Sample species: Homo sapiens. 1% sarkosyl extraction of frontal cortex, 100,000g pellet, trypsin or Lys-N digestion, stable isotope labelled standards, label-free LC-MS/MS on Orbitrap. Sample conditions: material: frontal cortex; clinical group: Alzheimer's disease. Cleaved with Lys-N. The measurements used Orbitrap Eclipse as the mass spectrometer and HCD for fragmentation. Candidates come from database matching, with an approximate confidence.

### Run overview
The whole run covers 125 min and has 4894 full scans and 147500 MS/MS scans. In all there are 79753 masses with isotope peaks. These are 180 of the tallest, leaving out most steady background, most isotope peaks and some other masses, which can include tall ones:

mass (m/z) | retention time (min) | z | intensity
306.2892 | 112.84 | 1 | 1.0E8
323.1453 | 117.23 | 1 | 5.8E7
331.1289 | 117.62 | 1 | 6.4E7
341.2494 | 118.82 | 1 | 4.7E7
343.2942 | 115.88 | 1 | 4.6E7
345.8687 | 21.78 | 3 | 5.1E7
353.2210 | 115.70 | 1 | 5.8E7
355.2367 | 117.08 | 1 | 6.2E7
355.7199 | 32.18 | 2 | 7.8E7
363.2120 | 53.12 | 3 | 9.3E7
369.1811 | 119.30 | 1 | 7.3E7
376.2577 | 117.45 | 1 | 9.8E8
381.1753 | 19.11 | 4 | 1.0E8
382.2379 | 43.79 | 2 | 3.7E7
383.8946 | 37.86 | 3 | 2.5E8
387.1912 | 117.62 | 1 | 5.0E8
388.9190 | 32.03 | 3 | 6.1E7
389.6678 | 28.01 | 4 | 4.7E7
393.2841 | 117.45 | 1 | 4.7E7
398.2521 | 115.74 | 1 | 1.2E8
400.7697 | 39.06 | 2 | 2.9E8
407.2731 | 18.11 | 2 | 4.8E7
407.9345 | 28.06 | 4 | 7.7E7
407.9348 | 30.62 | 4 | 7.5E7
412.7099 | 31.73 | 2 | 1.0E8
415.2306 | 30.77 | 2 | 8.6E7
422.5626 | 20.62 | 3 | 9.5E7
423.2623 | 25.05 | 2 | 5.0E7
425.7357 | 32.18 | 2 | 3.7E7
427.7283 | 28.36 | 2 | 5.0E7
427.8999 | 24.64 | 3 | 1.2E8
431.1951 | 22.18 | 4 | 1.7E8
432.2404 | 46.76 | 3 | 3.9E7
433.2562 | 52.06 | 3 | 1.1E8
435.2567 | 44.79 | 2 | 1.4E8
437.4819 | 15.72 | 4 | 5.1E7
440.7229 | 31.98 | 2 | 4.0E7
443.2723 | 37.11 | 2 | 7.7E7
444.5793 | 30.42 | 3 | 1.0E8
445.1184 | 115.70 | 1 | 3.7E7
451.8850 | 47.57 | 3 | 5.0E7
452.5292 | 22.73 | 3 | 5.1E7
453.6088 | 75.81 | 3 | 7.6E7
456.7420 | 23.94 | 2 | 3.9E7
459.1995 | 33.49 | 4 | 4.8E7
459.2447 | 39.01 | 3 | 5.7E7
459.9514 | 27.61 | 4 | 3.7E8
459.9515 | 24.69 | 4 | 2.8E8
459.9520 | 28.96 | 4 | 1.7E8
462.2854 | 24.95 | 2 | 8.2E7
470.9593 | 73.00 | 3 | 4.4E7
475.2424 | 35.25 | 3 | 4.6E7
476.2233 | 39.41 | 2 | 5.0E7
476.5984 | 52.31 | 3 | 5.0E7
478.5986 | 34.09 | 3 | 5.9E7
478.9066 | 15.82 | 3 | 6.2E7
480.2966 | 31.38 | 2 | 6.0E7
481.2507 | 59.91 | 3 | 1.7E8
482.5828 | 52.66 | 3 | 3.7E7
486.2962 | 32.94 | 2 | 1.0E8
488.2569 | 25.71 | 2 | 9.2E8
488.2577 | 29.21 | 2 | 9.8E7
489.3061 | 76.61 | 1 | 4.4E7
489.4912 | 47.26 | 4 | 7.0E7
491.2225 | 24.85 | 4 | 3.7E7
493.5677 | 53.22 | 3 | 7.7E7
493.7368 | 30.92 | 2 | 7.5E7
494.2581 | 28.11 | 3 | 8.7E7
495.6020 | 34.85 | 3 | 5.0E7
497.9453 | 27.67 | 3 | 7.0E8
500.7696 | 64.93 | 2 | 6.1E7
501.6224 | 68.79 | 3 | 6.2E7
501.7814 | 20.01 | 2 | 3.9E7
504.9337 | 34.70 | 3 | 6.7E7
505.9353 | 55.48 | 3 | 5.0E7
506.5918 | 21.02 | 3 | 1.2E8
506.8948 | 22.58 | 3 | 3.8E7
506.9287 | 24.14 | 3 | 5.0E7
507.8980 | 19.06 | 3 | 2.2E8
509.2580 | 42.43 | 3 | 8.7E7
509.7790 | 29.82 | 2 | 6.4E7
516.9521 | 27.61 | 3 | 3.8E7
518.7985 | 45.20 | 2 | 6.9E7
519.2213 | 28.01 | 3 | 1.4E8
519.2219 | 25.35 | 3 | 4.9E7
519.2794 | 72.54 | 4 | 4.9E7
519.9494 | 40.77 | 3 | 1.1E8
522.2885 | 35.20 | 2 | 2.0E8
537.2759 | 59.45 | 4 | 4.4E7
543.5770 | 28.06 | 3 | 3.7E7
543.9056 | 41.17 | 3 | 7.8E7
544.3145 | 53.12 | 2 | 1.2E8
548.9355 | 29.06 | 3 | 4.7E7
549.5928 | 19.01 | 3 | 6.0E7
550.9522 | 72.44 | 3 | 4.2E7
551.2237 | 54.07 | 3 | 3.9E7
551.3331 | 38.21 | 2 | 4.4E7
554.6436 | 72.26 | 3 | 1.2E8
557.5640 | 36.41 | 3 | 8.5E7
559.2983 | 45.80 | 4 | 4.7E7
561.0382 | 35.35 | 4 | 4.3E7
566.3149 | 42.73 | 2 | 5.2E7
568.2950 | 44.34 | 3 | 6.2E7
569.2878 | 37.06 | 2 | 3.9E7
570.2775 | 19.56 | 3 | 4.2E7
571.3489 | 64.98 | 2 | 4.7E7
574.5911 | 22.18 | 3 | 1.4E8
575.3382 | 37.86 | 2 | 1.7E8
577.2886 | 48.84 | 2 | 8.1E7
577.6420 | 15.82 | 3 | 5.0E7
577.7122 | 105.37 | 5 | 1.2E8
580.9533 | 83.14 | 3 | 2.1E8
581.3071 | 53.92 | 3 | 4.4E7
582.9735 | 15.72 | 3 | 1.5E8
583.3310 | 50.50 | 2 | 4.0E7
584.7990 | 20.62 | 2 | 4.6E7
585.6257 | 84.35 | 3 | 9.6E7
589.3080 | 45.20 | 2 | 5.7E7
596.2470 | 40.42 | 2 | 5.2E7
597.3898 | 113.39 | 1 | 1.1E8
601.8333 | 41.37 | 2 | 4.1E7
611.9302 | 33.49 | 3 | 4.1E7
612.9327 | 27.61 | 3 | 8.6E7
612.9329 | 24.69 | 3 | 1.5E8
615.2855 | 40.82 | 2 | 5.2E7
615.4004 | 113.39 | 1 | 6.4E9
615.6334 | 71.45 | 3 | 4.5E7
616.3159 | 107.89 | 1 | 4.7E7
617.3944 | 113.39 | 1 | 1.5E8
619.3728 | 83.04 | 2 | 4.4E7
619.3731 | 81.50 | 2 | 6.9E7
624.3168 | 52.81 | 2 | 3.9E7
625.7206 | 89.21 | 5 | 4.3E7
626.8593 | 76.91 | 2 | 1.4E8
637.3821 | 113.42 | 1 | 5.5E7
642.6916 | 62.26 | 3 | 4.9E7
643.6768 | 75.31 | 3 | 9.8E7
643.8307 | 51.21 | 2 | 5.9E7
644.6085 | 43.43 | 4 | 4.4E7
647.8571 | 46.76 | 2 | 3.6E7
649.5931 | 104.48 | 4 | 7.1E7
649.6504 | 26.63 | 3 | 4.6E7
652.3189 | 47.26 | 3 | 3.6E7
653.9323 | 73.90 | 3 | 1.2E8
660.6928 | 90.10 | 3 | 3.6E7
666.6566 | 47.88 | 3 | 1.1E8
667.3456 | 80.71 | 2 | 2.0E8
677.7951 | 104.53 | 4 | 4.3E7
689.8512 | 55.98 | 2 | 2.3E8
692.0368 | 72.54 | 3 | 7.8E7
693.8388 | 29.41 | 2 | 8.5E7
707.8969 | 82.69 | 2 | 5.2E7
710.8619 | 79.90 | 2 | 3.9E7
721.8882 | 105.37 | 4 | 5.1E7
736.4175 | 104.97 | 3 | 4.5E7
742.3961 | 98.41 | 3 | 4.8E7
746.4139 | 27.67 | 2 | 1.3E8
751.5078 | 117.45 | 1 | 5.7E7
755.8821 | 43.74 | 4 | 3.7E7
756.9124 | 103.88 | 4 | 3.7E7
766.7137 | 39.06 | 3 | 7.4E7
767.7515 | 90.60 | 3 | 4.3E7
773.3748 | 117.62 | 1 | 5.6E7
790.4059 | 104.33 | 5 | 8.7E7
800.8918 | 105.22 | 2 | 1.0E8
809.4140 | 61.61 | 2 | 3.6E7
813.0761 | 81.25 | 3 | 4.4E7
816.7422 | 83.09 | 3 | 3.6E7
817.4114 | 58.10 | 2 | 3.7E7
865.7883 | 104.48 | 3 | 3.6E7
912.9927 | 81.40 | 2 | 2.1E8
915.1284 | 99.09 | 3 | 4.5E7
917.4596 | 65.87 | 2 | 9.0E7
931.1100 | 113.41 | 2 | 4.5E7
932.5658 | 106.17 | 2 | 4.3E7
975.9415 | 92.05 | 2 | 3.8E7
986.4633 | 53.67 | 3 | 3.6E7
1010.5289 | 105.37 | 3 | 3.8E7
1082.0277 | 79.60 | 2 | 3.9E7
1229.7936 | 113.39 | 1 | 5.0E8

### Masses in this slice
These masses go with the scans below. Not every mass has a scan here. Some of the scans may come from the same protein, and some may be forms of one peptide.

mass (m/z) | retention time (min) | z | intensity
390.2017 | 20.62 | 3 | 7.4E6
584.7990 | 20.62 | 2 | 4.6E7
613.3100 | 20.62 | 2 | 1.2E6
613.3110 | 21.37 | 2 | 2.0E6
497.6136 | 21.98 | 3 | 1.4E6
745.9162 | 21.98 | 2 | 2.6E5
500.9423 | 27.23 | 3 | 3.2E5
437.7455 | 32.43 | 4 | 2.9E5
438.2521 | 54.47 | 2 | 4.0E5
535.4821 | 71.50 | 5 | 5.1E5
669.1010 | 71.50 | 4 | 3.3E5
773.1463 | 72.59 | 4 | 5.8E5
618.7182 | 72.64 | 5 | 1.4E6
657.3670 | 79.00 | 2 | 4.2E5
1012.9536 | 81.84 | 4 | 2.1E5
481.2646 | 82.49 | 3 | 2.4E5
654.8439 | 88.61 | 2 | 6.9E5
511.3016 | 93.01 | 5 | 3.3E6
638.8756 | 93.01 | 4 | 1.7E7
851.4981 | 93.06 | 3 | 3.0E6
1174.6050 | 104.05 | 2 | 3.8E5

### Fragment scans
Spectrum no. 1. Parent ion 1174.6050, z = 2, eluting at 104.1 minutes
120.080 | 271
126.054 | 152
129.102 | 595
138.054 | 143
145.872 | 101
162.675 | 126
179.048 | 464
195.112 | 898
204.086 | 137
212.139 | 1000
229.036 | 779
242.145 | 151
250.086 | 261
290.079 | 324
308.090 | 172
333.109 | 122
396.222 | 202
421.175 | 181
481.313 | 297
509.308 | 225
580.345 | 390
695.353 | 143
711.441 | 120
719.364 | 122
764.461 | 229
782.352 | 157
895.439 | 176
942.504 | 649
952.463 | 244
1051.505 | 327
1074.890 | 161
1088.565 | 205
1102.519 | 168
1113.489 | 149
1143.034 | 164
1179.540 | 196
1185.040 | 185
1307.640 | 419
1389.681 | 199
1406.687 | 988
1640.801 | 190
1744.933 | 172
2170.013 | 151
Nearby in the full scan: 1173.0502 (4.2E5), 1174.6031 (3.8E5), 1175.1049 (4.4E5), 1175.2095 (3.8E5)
Ions assigned:
y1 +C(cam): 179.05
y2 +A: 250.09
y10: 942.50
b7: 782.35
b9 +GI: 952.46
b10 +V: 1051.51
b13 +GAQ: 1307.64
b14 +V: 1406.69
b18: 1744.93
b14-NH3: 1389.68
b14-NH3^2: 695.35
int AQVP: 396.22
int PLGAGI: 509.31
imm. F: 120.08
First choice: KNFYGGN(deam)GIVGAQVPLGAGIALAC(cam) - 80%; or KN(deam)FYGGNGIVGAQVPLGAGIALAC(cam) - 10%

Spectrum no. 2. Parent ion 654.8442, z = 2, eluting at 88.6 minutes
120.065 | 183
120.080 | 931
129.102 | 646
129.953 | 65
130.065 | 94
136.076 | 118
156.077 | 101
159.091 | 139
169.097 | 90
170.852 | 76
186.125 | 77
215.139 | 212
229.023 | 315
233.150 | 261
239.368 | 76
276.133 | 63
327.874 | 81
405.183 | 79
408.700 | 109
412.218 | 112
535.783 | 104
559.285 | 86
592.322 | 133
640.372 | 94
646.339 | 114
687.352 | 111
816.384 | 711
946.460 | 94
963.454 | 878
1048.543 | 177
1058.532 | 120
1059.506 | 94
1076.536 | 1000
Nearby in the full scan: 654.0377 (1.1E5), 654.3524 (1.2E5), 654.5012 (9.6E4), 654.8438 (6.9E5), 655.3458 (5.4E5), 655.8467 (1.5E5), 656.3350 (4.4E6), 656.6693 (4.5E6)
Ions assigned:
y1 +T: 120.07
y2 +L: 233.15
b2 +KG: 186.13
b4 +PE: 412.22
b5 +F: 559.29
b6 +Q: 687.35
b7 +E: 816.38
b7^2: 408.70
b8 +F: 963.45
b9 +L: 1076.54
y2-H2O: 215.14
b2-NH3: 169.10
b9-H2O: 1058.53
b9-NH3: 1059.51
a9: 1048.54
p-NH3^2: 646.34
int FQ: 276.13
imm. F: 120.08
First choice: KGPEFQEFLLT - 99%

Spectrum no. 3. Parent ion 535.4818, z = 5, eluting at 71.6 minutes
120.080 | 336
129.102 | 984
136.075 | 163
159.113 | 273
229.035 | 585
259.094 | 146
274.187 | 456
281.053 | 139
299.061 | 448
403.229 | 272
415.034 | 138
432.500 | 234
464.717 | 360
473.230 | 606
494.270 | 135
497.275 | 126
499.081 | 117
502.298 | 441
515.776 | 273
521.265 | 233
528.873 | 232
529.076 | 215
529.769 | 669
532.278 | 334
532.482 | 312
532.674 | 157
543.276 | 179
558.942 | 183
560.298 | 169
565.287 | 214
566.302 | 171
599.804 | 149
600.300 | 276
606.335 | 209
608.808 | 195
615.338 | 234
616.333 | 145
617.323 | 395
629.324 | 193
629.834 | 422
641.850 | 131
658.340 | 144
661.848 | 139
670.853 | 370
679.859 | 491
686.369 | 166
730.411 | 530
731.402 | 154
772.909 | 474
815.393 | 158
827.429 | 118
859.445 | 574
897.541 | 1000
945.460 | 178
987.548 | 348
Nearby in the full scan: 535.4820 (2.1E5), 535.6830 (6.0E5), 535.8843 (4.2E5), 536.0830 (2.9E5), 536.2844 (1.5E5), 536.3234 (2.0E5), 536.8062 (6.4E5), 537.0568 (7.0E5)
Ions assigned:
y2 +VR: 274.19
y3 +E: 403.23
y4 +V: 502.30
y5 +D: 617.32
y6 +I: 730.41
y7 +E: 859.45
y8 +K: 987.55
y8^2: 494.27
y10^2 +EL: 615.34
y11^2 +E: 679.86
y13^2 +SV: 772.91
b8: 945.46
b8^2: 473.23
b9^2 +L: 529.77
b10^2 +A: 565.29
b11^2 +S: 608.81
b12^2 +V: 658.34
b18^3: 686.37
y5-NH3: 600.30
y10-H2O^2: 606.34
y11-H2O^2: 670.85
b8-NH3^2: 464.72
b9-NH3^2: 521.27
b11-H2O^2: 599.80
First choice: KDRMVNSNLASVEELKEIDVEVR - 99%

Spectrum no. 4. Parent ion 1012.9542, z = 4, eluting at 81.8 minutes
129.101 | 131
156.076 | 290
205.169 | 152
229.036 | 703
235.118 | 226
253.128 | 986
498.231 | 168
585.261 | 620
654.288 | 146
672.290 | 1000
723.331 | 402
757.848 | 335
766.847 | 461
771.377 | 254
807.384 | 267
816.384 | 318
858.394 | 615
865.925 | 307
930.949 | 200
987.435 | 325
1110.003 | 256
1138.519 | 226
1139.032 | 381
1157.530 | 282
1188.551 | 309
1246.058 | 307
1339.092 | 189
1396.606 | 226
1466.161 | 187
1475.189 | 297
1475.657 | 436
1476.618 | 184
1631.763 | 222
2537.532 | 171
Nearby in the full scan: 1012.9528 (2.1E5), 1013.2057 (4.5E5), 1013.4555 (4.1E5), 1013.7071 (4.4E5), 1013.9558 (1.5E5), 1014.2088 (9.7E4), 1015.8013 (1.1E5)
Ions assigned:
y1 +H: 156.08
y2 +P: 253.13
y5 +SGT: 498.23
y6 +S: 585.26
y7 +S: 672.29
y8 +V: 771.38
y9 +S: 858.39
y10 +E: 987.44
y12 +GL: 1157.53
b14^2: 723.33
b15^2 +S: 766.85
b16 +V: 1631.76
b16^2: 816.38
b17^2 +V: 865.93
b21^2: 1110.00
b22^2 +G: 1138.52
y2-H2O: 235.12
y7-H2O: 654.29
b15-H2O^2: 757.85
b16-H2O^2: 807.38
b29-H2O^2: 1466.16
First choice: KDFSRSSSSASSFASVVEETEGVDGEDTGLESVSSSGTPH - 90%

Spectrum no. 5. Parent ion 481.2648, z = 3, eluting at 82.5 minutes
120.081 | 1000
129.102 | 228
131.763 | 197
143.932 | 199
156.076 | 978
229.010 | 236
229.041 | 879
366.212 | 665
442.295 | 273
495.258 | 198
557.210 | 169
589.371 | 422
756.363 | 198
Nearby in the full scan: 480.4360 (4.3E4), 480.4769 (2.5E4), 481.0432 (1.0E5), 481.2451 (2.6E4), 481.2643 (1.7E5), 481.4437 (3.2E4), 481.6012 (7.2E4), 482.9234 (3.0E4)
Ions assigned:
y1 +H: 156.08
y3 +PL: 366.21
y4 +E: 495.26
y6 +NF: 756.36
b4: 442.30
b5 +F: 589.37
imm. F: 120.08
First choice: KSLIFPNFEPLH - 99%

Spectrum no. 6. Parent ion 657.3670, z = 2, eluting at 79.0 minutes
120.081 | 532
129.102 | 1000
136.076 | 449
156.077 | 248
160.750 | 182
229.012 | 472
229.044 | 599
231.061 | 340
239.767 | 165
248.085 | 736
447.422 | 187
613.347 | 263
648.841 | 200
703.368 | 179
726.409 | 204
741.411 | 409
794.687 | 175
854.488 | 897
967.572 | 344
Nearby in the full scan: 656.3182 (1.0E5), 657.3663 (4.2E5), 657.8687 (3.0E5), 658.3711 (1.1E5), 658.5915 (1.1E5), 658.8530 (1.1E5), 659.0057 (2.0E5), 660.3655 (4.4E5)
Ions assigned:
y2 +ND: 248.09
b5: 613.35
b6 +Q: 741.41
b7 +L: 854.49
b8 +I: 967.57
y2-NH3: 231.06
First choice: KIEELQLIVND - 99%

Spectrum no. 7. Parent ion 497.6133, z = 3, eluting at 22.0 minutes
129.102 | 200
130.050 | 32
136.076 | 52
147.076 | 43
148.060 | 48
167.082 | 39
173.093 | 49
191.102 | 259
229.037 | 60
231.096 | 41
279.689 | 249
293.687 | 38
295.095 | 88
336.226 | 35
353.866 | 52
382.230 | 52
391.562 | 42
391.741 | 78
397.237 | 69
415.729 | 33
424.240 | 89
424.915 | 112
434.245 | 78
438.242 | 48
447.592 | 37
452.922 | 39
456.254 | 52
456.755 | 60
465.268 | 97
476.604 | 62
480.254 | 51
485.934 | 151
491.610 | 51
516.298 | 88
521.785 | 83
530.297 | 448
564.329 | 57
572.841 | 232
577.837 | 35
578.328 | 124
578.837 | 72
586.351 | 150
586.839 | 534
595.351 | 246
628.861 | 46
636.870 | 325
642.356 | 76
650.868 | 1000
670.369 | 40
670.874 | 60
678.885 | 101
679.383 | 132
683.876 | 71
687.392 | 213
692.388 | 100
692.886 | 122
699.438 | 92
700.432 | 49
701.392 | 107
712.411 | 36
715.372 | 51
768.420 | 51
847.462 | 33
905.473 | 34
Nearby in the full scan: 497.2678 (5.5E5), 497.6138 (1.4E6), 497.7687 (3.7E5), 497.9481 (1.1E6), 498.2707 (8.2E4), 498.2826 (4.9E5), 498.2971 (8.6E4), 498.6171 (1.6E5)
Ions assigned:
y2 +TA: 191.10
y8: 905.47
b5^2: 293.69
b9^2: 530.30
b10^2 +I: 586.84
b11^2 +Q: 650.87
b12^2 +T: 701.39
y2-H2O: 173.09
b4-NH3: 456.25
b9-NH3^2: 521.79
b10-H2O^2: 577.84
b10-NH3^2: 578.33
b11-NH3^2: 642.36
b12-H2O^2: 692.39
p-H2O^3: 491.61
b12-H2O^2 13C: 692.89
First choice: KRSTITSREIQTA - 90%

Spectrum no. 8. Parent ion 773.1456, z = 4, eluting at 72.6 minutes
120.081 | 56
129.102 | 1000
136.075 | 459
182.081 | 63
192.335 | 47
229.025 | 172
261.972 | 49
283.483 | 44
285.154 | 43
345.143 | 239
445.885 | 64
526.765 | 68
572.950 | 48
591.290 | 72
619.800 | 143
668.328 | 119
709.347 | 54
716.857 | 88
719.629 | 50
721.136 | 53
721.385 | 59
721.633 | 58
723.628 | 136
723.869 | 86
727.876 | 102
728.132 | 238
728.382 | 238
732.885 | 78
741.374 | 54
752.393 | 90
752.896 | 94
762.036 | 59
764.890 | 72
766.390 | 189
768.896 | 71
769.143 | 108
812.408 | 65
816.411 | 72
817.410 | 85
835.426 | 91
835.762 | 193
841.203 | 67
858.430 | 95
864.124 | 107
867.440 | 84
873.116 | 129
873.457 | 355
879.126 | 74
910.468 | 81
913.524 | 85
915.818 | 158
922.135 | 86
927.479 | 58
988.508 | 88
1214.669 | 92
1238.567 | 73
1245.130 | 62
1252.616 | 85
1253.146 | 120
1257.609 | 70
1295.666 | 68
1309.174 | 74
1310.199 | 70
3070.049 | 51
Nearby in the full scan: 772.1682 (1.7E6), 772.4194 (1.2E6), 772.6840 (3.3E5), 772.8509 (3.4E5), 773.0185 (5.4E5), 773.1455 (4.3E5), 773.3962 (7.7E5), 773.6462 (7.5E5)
Ions assigned:
y1 +Y: 182.08
y2 +Y: 345.14
b8^2: 526.77
b9^2 +E: 591.29
b10^2 +G: 619.80
b11^2 +P: 668.33
b11^3: 445.89
b12^2 +P: 716.86
b13^2 +V: 766.39
b15^2 +TT: 867.44
b21^3: 816.41
b22^2 +G: 1252.62
b22^3: 835.43
b23^2 +L: 1309.17
b23^3: 873.12
b24^3 +K: 915.82
y4-NH3^2: 285.15
b15-H2O^2: 858.43
p-NH3^4: 768.90
imm. Y: 136.08
p-NH3^4 13C: 769.14
b22^3 13C: 835.76
b23^3 13C: 873.46
First choice: KC(cam)DLHRLEEGPPVTTVLTREDGLKYY - 90%

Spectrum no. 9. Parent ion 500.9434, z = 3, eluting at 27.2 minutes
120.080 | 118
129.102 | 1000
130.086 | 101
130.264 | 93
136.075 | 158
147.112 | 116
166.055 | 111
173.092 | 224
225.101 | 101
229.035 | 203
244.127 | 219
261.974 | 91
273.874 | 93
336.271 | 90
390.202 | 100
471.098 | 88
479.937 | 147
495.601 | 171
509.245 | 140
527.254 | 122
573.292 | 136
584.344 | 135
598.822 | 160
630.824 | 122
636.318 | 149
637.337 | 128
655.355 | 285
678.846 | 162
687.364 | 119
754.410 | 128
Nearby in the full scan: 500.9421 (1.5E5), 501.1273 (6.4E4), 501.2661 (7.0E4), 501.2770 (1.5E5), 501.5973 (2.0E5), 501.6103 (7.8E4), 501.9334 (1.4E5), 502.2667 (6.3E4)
Ions assigned:
y1 +K: 147.11
y5: 527.25
y6 +K: 655.36
y7 +V: 754.41
y10^2 +LDY: 573.29
b5: 584.34
y1-H2O: 129.10
y1-NH3: 130.09
y5-H2O: 509.25
y6-H2O: 637.34
b2-H2O^2: 120.08
imm. Y: 136.08
First choice: KQVLDYVKEGGHK - 98%

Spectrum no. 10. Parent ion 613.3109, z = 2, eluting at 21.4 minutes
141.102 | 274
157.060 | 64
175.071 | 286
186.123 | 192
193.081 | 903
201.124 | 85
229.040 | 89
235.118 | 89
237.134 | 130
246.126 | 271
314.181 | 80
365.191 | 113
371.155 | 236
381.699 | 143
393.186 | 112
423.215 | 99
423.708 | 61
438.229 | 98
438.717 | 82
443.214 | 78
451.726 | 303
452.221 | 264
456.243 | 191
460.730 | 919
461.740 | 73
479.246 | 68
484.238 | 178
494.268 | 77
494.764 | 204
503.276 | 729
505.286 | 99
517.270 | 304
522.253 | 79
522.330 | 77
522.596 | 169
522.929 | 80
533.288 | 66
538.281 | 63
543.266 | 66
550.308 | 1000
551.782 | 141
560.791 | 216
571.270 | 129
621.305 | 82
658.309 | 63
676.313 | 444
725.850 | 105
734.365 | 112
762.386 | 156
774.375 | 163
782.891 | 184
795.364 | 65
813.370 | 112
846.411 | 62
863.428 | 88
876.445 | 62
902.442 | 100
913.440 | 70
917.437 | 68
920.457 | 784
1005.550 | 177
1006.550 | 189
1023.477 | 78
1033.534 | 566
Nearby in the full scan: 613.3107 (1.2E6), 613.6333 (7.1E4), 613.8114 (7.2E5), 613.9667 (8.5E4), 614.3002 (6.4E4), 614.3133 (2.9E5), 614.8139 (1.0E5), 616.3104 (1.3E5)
Ions assigned:
y2 +SS: 193.08
y7: 676.31
y8 +H: 813.37
b1 +(cam)-K: 186.12
b2 +Q: 314.18
b4 +VH: 550.31
b6 +PD: 762.39
b6^2: 381.70
b7 +T: 863.43
b8 +G: 920.46
b8^2: 460.73
b9 +I: 1033.53
b9^2: 517.27
b10^2 +S: 560.79
y2-H2O: 175.07
y7-H2O: 658.31
y8-H2O: 795.36
y10-NH3: 1023.48
b7-NH3: 846.41
b7-H2O^2: 423.22
b7-NH3^2: 423.71
b8-H2O: 902.44
b8-H2O^2: 451.73
b8-NH3^2: 452.22
b10-H2O^2: 551.78
a9: 1005.55
int IS: 201.12
int HP: 235.12
int VH: 237.13
int QVH: 365.19
int PDTG: 371.16
int PDTGI: 484.24
int PDTGIS: 571.27
a9 13C: 1006.55
First choice: (cam)-KQVHPDTGISS - 65%; or K(cam)QVHPDTGISS - 20%

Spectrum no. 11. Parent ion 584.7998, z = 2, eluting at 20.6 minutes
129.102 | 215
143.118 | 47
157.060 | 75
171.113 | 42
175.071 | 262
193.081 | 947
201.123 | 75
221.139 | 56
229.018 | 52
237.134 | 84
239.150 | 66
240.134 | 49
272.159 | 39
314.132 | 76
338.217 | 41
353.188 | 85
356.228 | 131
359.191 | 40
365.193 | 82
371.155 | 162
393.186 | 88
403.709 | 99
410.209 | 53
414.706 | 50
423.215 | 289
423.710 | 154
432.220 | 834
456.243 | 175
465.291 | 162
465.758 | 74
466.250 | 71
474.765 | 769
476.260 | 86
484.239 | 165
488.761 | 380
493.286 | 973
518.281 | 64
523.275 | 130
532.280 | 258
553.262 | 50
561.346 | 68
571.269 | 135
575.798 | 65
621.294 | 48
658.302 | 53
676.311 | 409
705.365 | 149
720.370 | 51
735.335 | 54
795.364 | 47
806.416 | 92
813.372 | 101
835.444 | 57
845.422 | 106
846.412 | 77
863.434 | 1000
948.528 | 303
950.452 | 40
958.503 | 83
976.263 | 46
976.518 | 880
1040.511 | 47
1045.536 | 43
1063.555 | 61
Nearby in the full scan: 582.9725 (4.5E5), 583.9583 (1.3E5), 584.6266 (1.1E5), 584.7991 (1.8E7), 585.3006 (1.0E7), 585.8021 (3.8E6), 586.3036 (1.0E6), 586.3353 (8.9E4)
Ions assigned:
y2 +SS: 193.08
y7: 676.31
y8 +H: 813.37
b3 +KQV: 356.23
b4 +H: 493.29
b6 +PD: 705.37
b6^2: 353.19
b7 +T: 806.42
b7^2: 403.71
b8 +G: 863.43
b8^2: 432.22
b9 +I: 976.52
b9^2: 488.76
b10 +S: 1063.56
b10^2: 532.28
y2-H2O: 175.07
y7-H2O: 658.30
y8-H2O: 795.36
b2-H2O: 239.15
b2-NH3: 240.13
b3-H2O: 338.22
b4-NH3: 476.26
b8-H2O: 845.42
b8-NH3: 846.41
b8-H2O^2: 423.22
b8-NH3^2: 423.71
b9-H2O: 958.50
b10-H2O: 1045.54
b10-H2O^2: 523.28
a4: 465.29
a8: 835.44
a9: 948.53
p-H2O^2: 575.80
int GI-CO: 143.12
int GI: 171.11
int IS: 201.12
int VH: 237.13
int TGI: 272.16
int PDT: 314.13
int TGIS: 359.19
int QVH: 365.19
int PDTG: 371.16
int PDTGI: 484.24
int PDTGIS: 571.27
First choice: KQVHPDTGISS - 99%

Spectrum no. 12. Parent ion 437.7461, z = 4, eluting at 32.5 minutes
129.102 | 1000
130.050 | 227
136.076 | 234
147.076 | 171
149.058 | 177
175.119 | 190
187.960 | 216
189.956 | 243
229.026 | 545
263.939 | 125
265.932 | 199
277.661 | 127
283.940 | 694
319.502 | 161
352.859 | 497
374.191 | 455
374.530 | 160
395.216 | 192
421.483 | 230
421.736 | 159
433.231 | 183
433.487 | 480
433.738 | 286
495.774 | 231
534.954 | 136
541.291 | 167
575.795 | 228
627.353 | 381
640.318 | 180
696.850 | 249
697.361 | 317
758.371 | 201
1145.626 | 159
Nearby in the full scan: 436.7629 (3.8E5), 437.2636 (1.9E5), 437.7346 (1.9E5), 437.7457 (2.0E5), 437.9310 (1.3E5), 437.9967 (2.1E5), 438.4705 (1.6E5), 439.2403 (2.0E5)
Ions assigned:
y1 +R: 175.12
y8^2: 495.77
y9^2 +C(cam): 575.80
y10^2 +E: 640.32
y11^2 +L: 696.85
p-NH3^4: 433.49
imm. Y: 136.08
p-NH3^4 13C: 433.74
First choice: KVKLEC(cam)NPTARIYR - 90%

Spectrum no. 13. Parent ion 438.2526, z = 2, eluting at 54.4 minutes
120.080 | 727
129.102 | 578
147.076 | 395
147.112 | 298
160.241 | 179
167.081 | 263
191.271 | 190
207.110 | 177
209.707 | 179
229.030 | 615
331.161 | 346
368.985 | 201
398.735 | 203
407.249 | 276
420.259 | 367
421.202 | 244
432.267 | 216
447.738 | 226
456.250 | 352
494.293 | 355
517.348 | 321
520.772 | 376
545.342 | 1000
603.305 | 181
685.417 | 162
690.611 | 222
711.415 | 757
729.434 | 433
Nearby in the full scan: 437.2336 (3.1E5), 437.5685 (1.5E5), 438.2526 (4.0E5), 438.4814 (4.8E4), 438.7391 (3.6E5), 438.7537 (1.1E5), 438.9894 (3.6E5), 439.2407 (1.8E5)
Ions assigned:
y2 +AG: 147.08
y4 +PS: 331.16
b4: 432.27
b5 +L: 545.34
b7 +PS: 729.43
b7-H2O: 711.42
a5: 517.35
imm. F: 120.08
First choice: KVGFLPSAG - 75%

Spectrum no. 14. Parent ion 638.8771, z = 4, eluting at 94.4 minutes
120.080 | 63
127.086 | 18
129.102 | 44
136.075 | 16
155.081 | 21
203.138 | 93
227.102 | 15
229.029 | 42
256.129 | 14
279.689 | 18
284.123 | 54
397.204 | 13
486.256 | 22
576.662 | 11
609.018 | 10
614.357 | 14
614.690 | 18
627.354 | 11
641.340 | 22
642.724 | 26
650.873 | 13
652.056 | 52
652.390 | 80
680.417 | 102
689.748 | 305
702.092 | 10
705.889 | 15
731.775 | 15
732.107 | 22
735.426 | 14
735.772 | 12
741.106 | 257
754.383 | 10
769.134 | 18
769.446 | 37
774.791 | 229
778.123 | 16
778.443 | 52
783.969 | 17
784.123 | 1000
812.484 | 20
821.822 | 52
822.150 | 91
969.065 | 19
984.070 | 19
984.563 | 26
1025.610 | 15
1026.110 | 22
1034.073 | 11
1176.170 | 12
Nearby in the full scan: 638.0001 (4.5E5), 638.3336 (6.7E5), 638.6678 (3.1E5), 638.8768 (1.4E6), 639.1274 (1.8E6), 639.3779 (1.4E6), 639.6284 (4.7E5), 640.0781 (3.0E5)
Ions assigned:
y2 +LA: 203.14
y5 +PGE: 486.26
y18^2: 984.07
b11^2: 650.87
b15^3: 576.66
b16^3 +L: 614.36
b17^3 +L: 652.06
b18^3 +L: 689.75
b20^3 +PG: 741.11
b21^3 +E: 784.12
b22^3 +L: 821.82
b17-NH3^2: 969.07
b18-NH3^2: 1025.61
int PG-CO: 127.09
int PG: 155.08
int PGE: 284.12
b16^3 13C: 614.69
b17^3 13C: 652.39
b22^3 13C: 822.15
y18^2 13C: 984.56
b18-NH3^2 13C: 1026.11
First choice: KRSTITSREIQTAVRLLLPGELA - 90%

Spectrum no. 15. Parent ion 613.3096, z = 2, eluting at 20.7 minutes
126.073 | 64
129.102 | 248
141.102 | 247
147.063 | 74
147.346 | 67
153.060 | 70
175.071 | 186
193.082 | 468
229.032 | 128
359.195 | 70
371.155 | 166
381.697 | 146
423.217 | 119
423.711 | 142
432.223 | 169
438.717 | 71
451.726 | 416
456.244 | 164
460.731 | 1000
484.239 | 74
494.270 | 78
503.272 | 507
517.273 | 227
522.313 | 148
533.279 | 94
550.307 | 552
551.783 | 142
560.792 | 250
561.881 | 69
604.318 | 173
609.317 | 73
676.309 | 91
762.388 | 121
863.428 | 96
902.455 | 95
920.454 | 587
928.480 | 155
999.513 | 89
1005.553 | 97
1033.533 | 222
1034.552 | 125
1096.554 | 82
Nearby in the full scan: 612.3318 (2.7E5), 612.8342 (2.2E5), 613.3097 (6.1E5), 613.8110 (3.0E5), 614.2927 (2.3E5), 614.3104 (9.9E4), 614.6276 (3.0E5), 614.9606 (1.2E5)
Relative to scan 11, the neutral mass is about 57.02 Da heavier. Recurring here: that scan's y2 and y7. Shifted by that mass, divided by the ion's charge: scan 11's b4 to 550.31, b6 to 762.39, b6^2 to 381.70, b7 to 863.43, b7^2 to 432.22.
Ions assigned:
y2 +SS: 193.08
y7: 676.31
b4: 550.31
b6 +PD: 762.39
b6^2: 381.70
b7 +T: 863.43
b7^2: 432.22
b8 +G: 920.45
b8^2: 460.73
b9 +I: 1033.53
b9^2: 517.27
b10^2 +S: 560.79
y2-H2O: 175.07
b4-NH3: 533.28
b7-H2O^2: 423.22
b7-NH3^2: 423.71
b8-H2O: 902.46
b8-H2O^2: 451.73
b10-H2O^2: 551.78
a4: 522.31
int PDTG: 371.16
int PDTGI: 484.24
First choice: KQVH(cam)PDTGISS - 70%

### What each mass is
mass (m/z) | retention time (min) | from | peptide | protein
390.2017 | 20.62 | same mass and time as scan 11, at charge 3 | KQVHPDTGISS | H2BC5 (or a close relative)
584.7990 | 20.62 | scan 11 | KQVHPDTGISS | H2BC5 (or a close relative)
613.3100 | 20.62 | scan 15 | KQVH(cam)PDTGISS (uncertain) | H2BC5 (or a close relative), if the peptide is right
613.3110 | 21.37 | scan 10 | (cam)-KQVHPDTGISS (site uncertain) | H2BC5 (or a close relative)
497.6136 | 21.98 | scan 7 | KRSTITSREIQTA | H2BC5 (or a close relative)
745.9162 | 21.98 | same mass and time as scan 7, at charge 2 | KRSTITSREIQTA | H2BC5 (or a close relative)
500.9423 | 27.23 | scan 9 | KQVLDYVKEGGHK | FARP1
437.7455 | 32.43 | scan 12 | KVKLEC(cam)NPTARIYR | RAP1GAP
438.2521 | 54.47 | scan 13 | KVGFLPSAG (uncertain) | APEH, if the peptide is right
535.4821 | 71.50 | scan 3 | KDRMVNSNLASVEELKEIDVEVR | PDHA1
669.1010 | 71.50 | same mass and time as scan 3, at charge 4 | KDRMVNSNLASVEELKEIDVEVR | PDHA1
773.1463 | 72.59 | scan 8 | KC(cam)DLHRLEEGPPVTTVLTREDGLKYY | PDHA1
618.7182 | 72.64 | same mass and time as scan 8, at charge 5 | KC(cam)DLHRLEEGPPVTTVLTREDGLKYY | PDHA1
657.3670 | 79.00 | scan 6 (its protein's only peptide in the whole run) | KIEELQLIVND | PSMC5 (rests on one peptide)
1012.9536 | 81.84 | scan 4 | KDFSRSSSSASSFASVVEETEGVDGEDTGLESVSSSGTPH | RAP1GAP
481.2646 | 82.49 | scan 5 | KSLIFPNFEPLH | FARP1
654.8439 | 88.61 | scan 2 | KGPEFQEFLLT | RAP1GAP
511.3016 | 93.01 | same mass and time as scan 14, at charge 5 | KRSTITSREIQTAVRLLLPGELA | H2BC5 (or a close relative)
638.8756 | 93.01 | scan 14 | KRSTITSREIQTAVRLLLPGELA | H2BC5 (or a close relative)
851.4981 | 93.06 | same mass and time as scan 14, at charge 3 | KRSTITSREIQTAVRLLLPGELA | H2BC5 (or a close relative)
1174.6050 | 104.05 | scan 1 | KNFYGGN(deam)GIVGAQVPLGAGIALAC(cam) (site uncertain) | PDHA1

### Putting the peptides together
- Scans 1, 3 and 8: 3 peptides of Pyruvate dehydrogenase E1 component subunit alpha, somatic form, mitochondrial (PDHA1, P08559). These scans cover residues 40-65, 158-181 and 321-343 of its 390 residues.
- Scans 2, 4 and 12: 3 peptides of Rap1 GTPase-activating protein 1 (RAP1GAP, P47736). These scans cover residues 78-91, 357-367 and 563-602 of its 663 residues.
- Scans 5 and 9: 2 peptides of FERM, ARHGEF and pleckstrin domain-containing protein 1 (FARP1, Q9Y4F1). These scans cover residues 345-357 and 581-592 of its 1045 residues.
- Scans 7, 10, 11 and 14: 3 peptides of Histone H2B type 1-D (H2BC5, P58876). These scans cover residues 47-57 and 86-108 of its 126 residues. Each could also come from a close relative. Scan 15 may belong here too.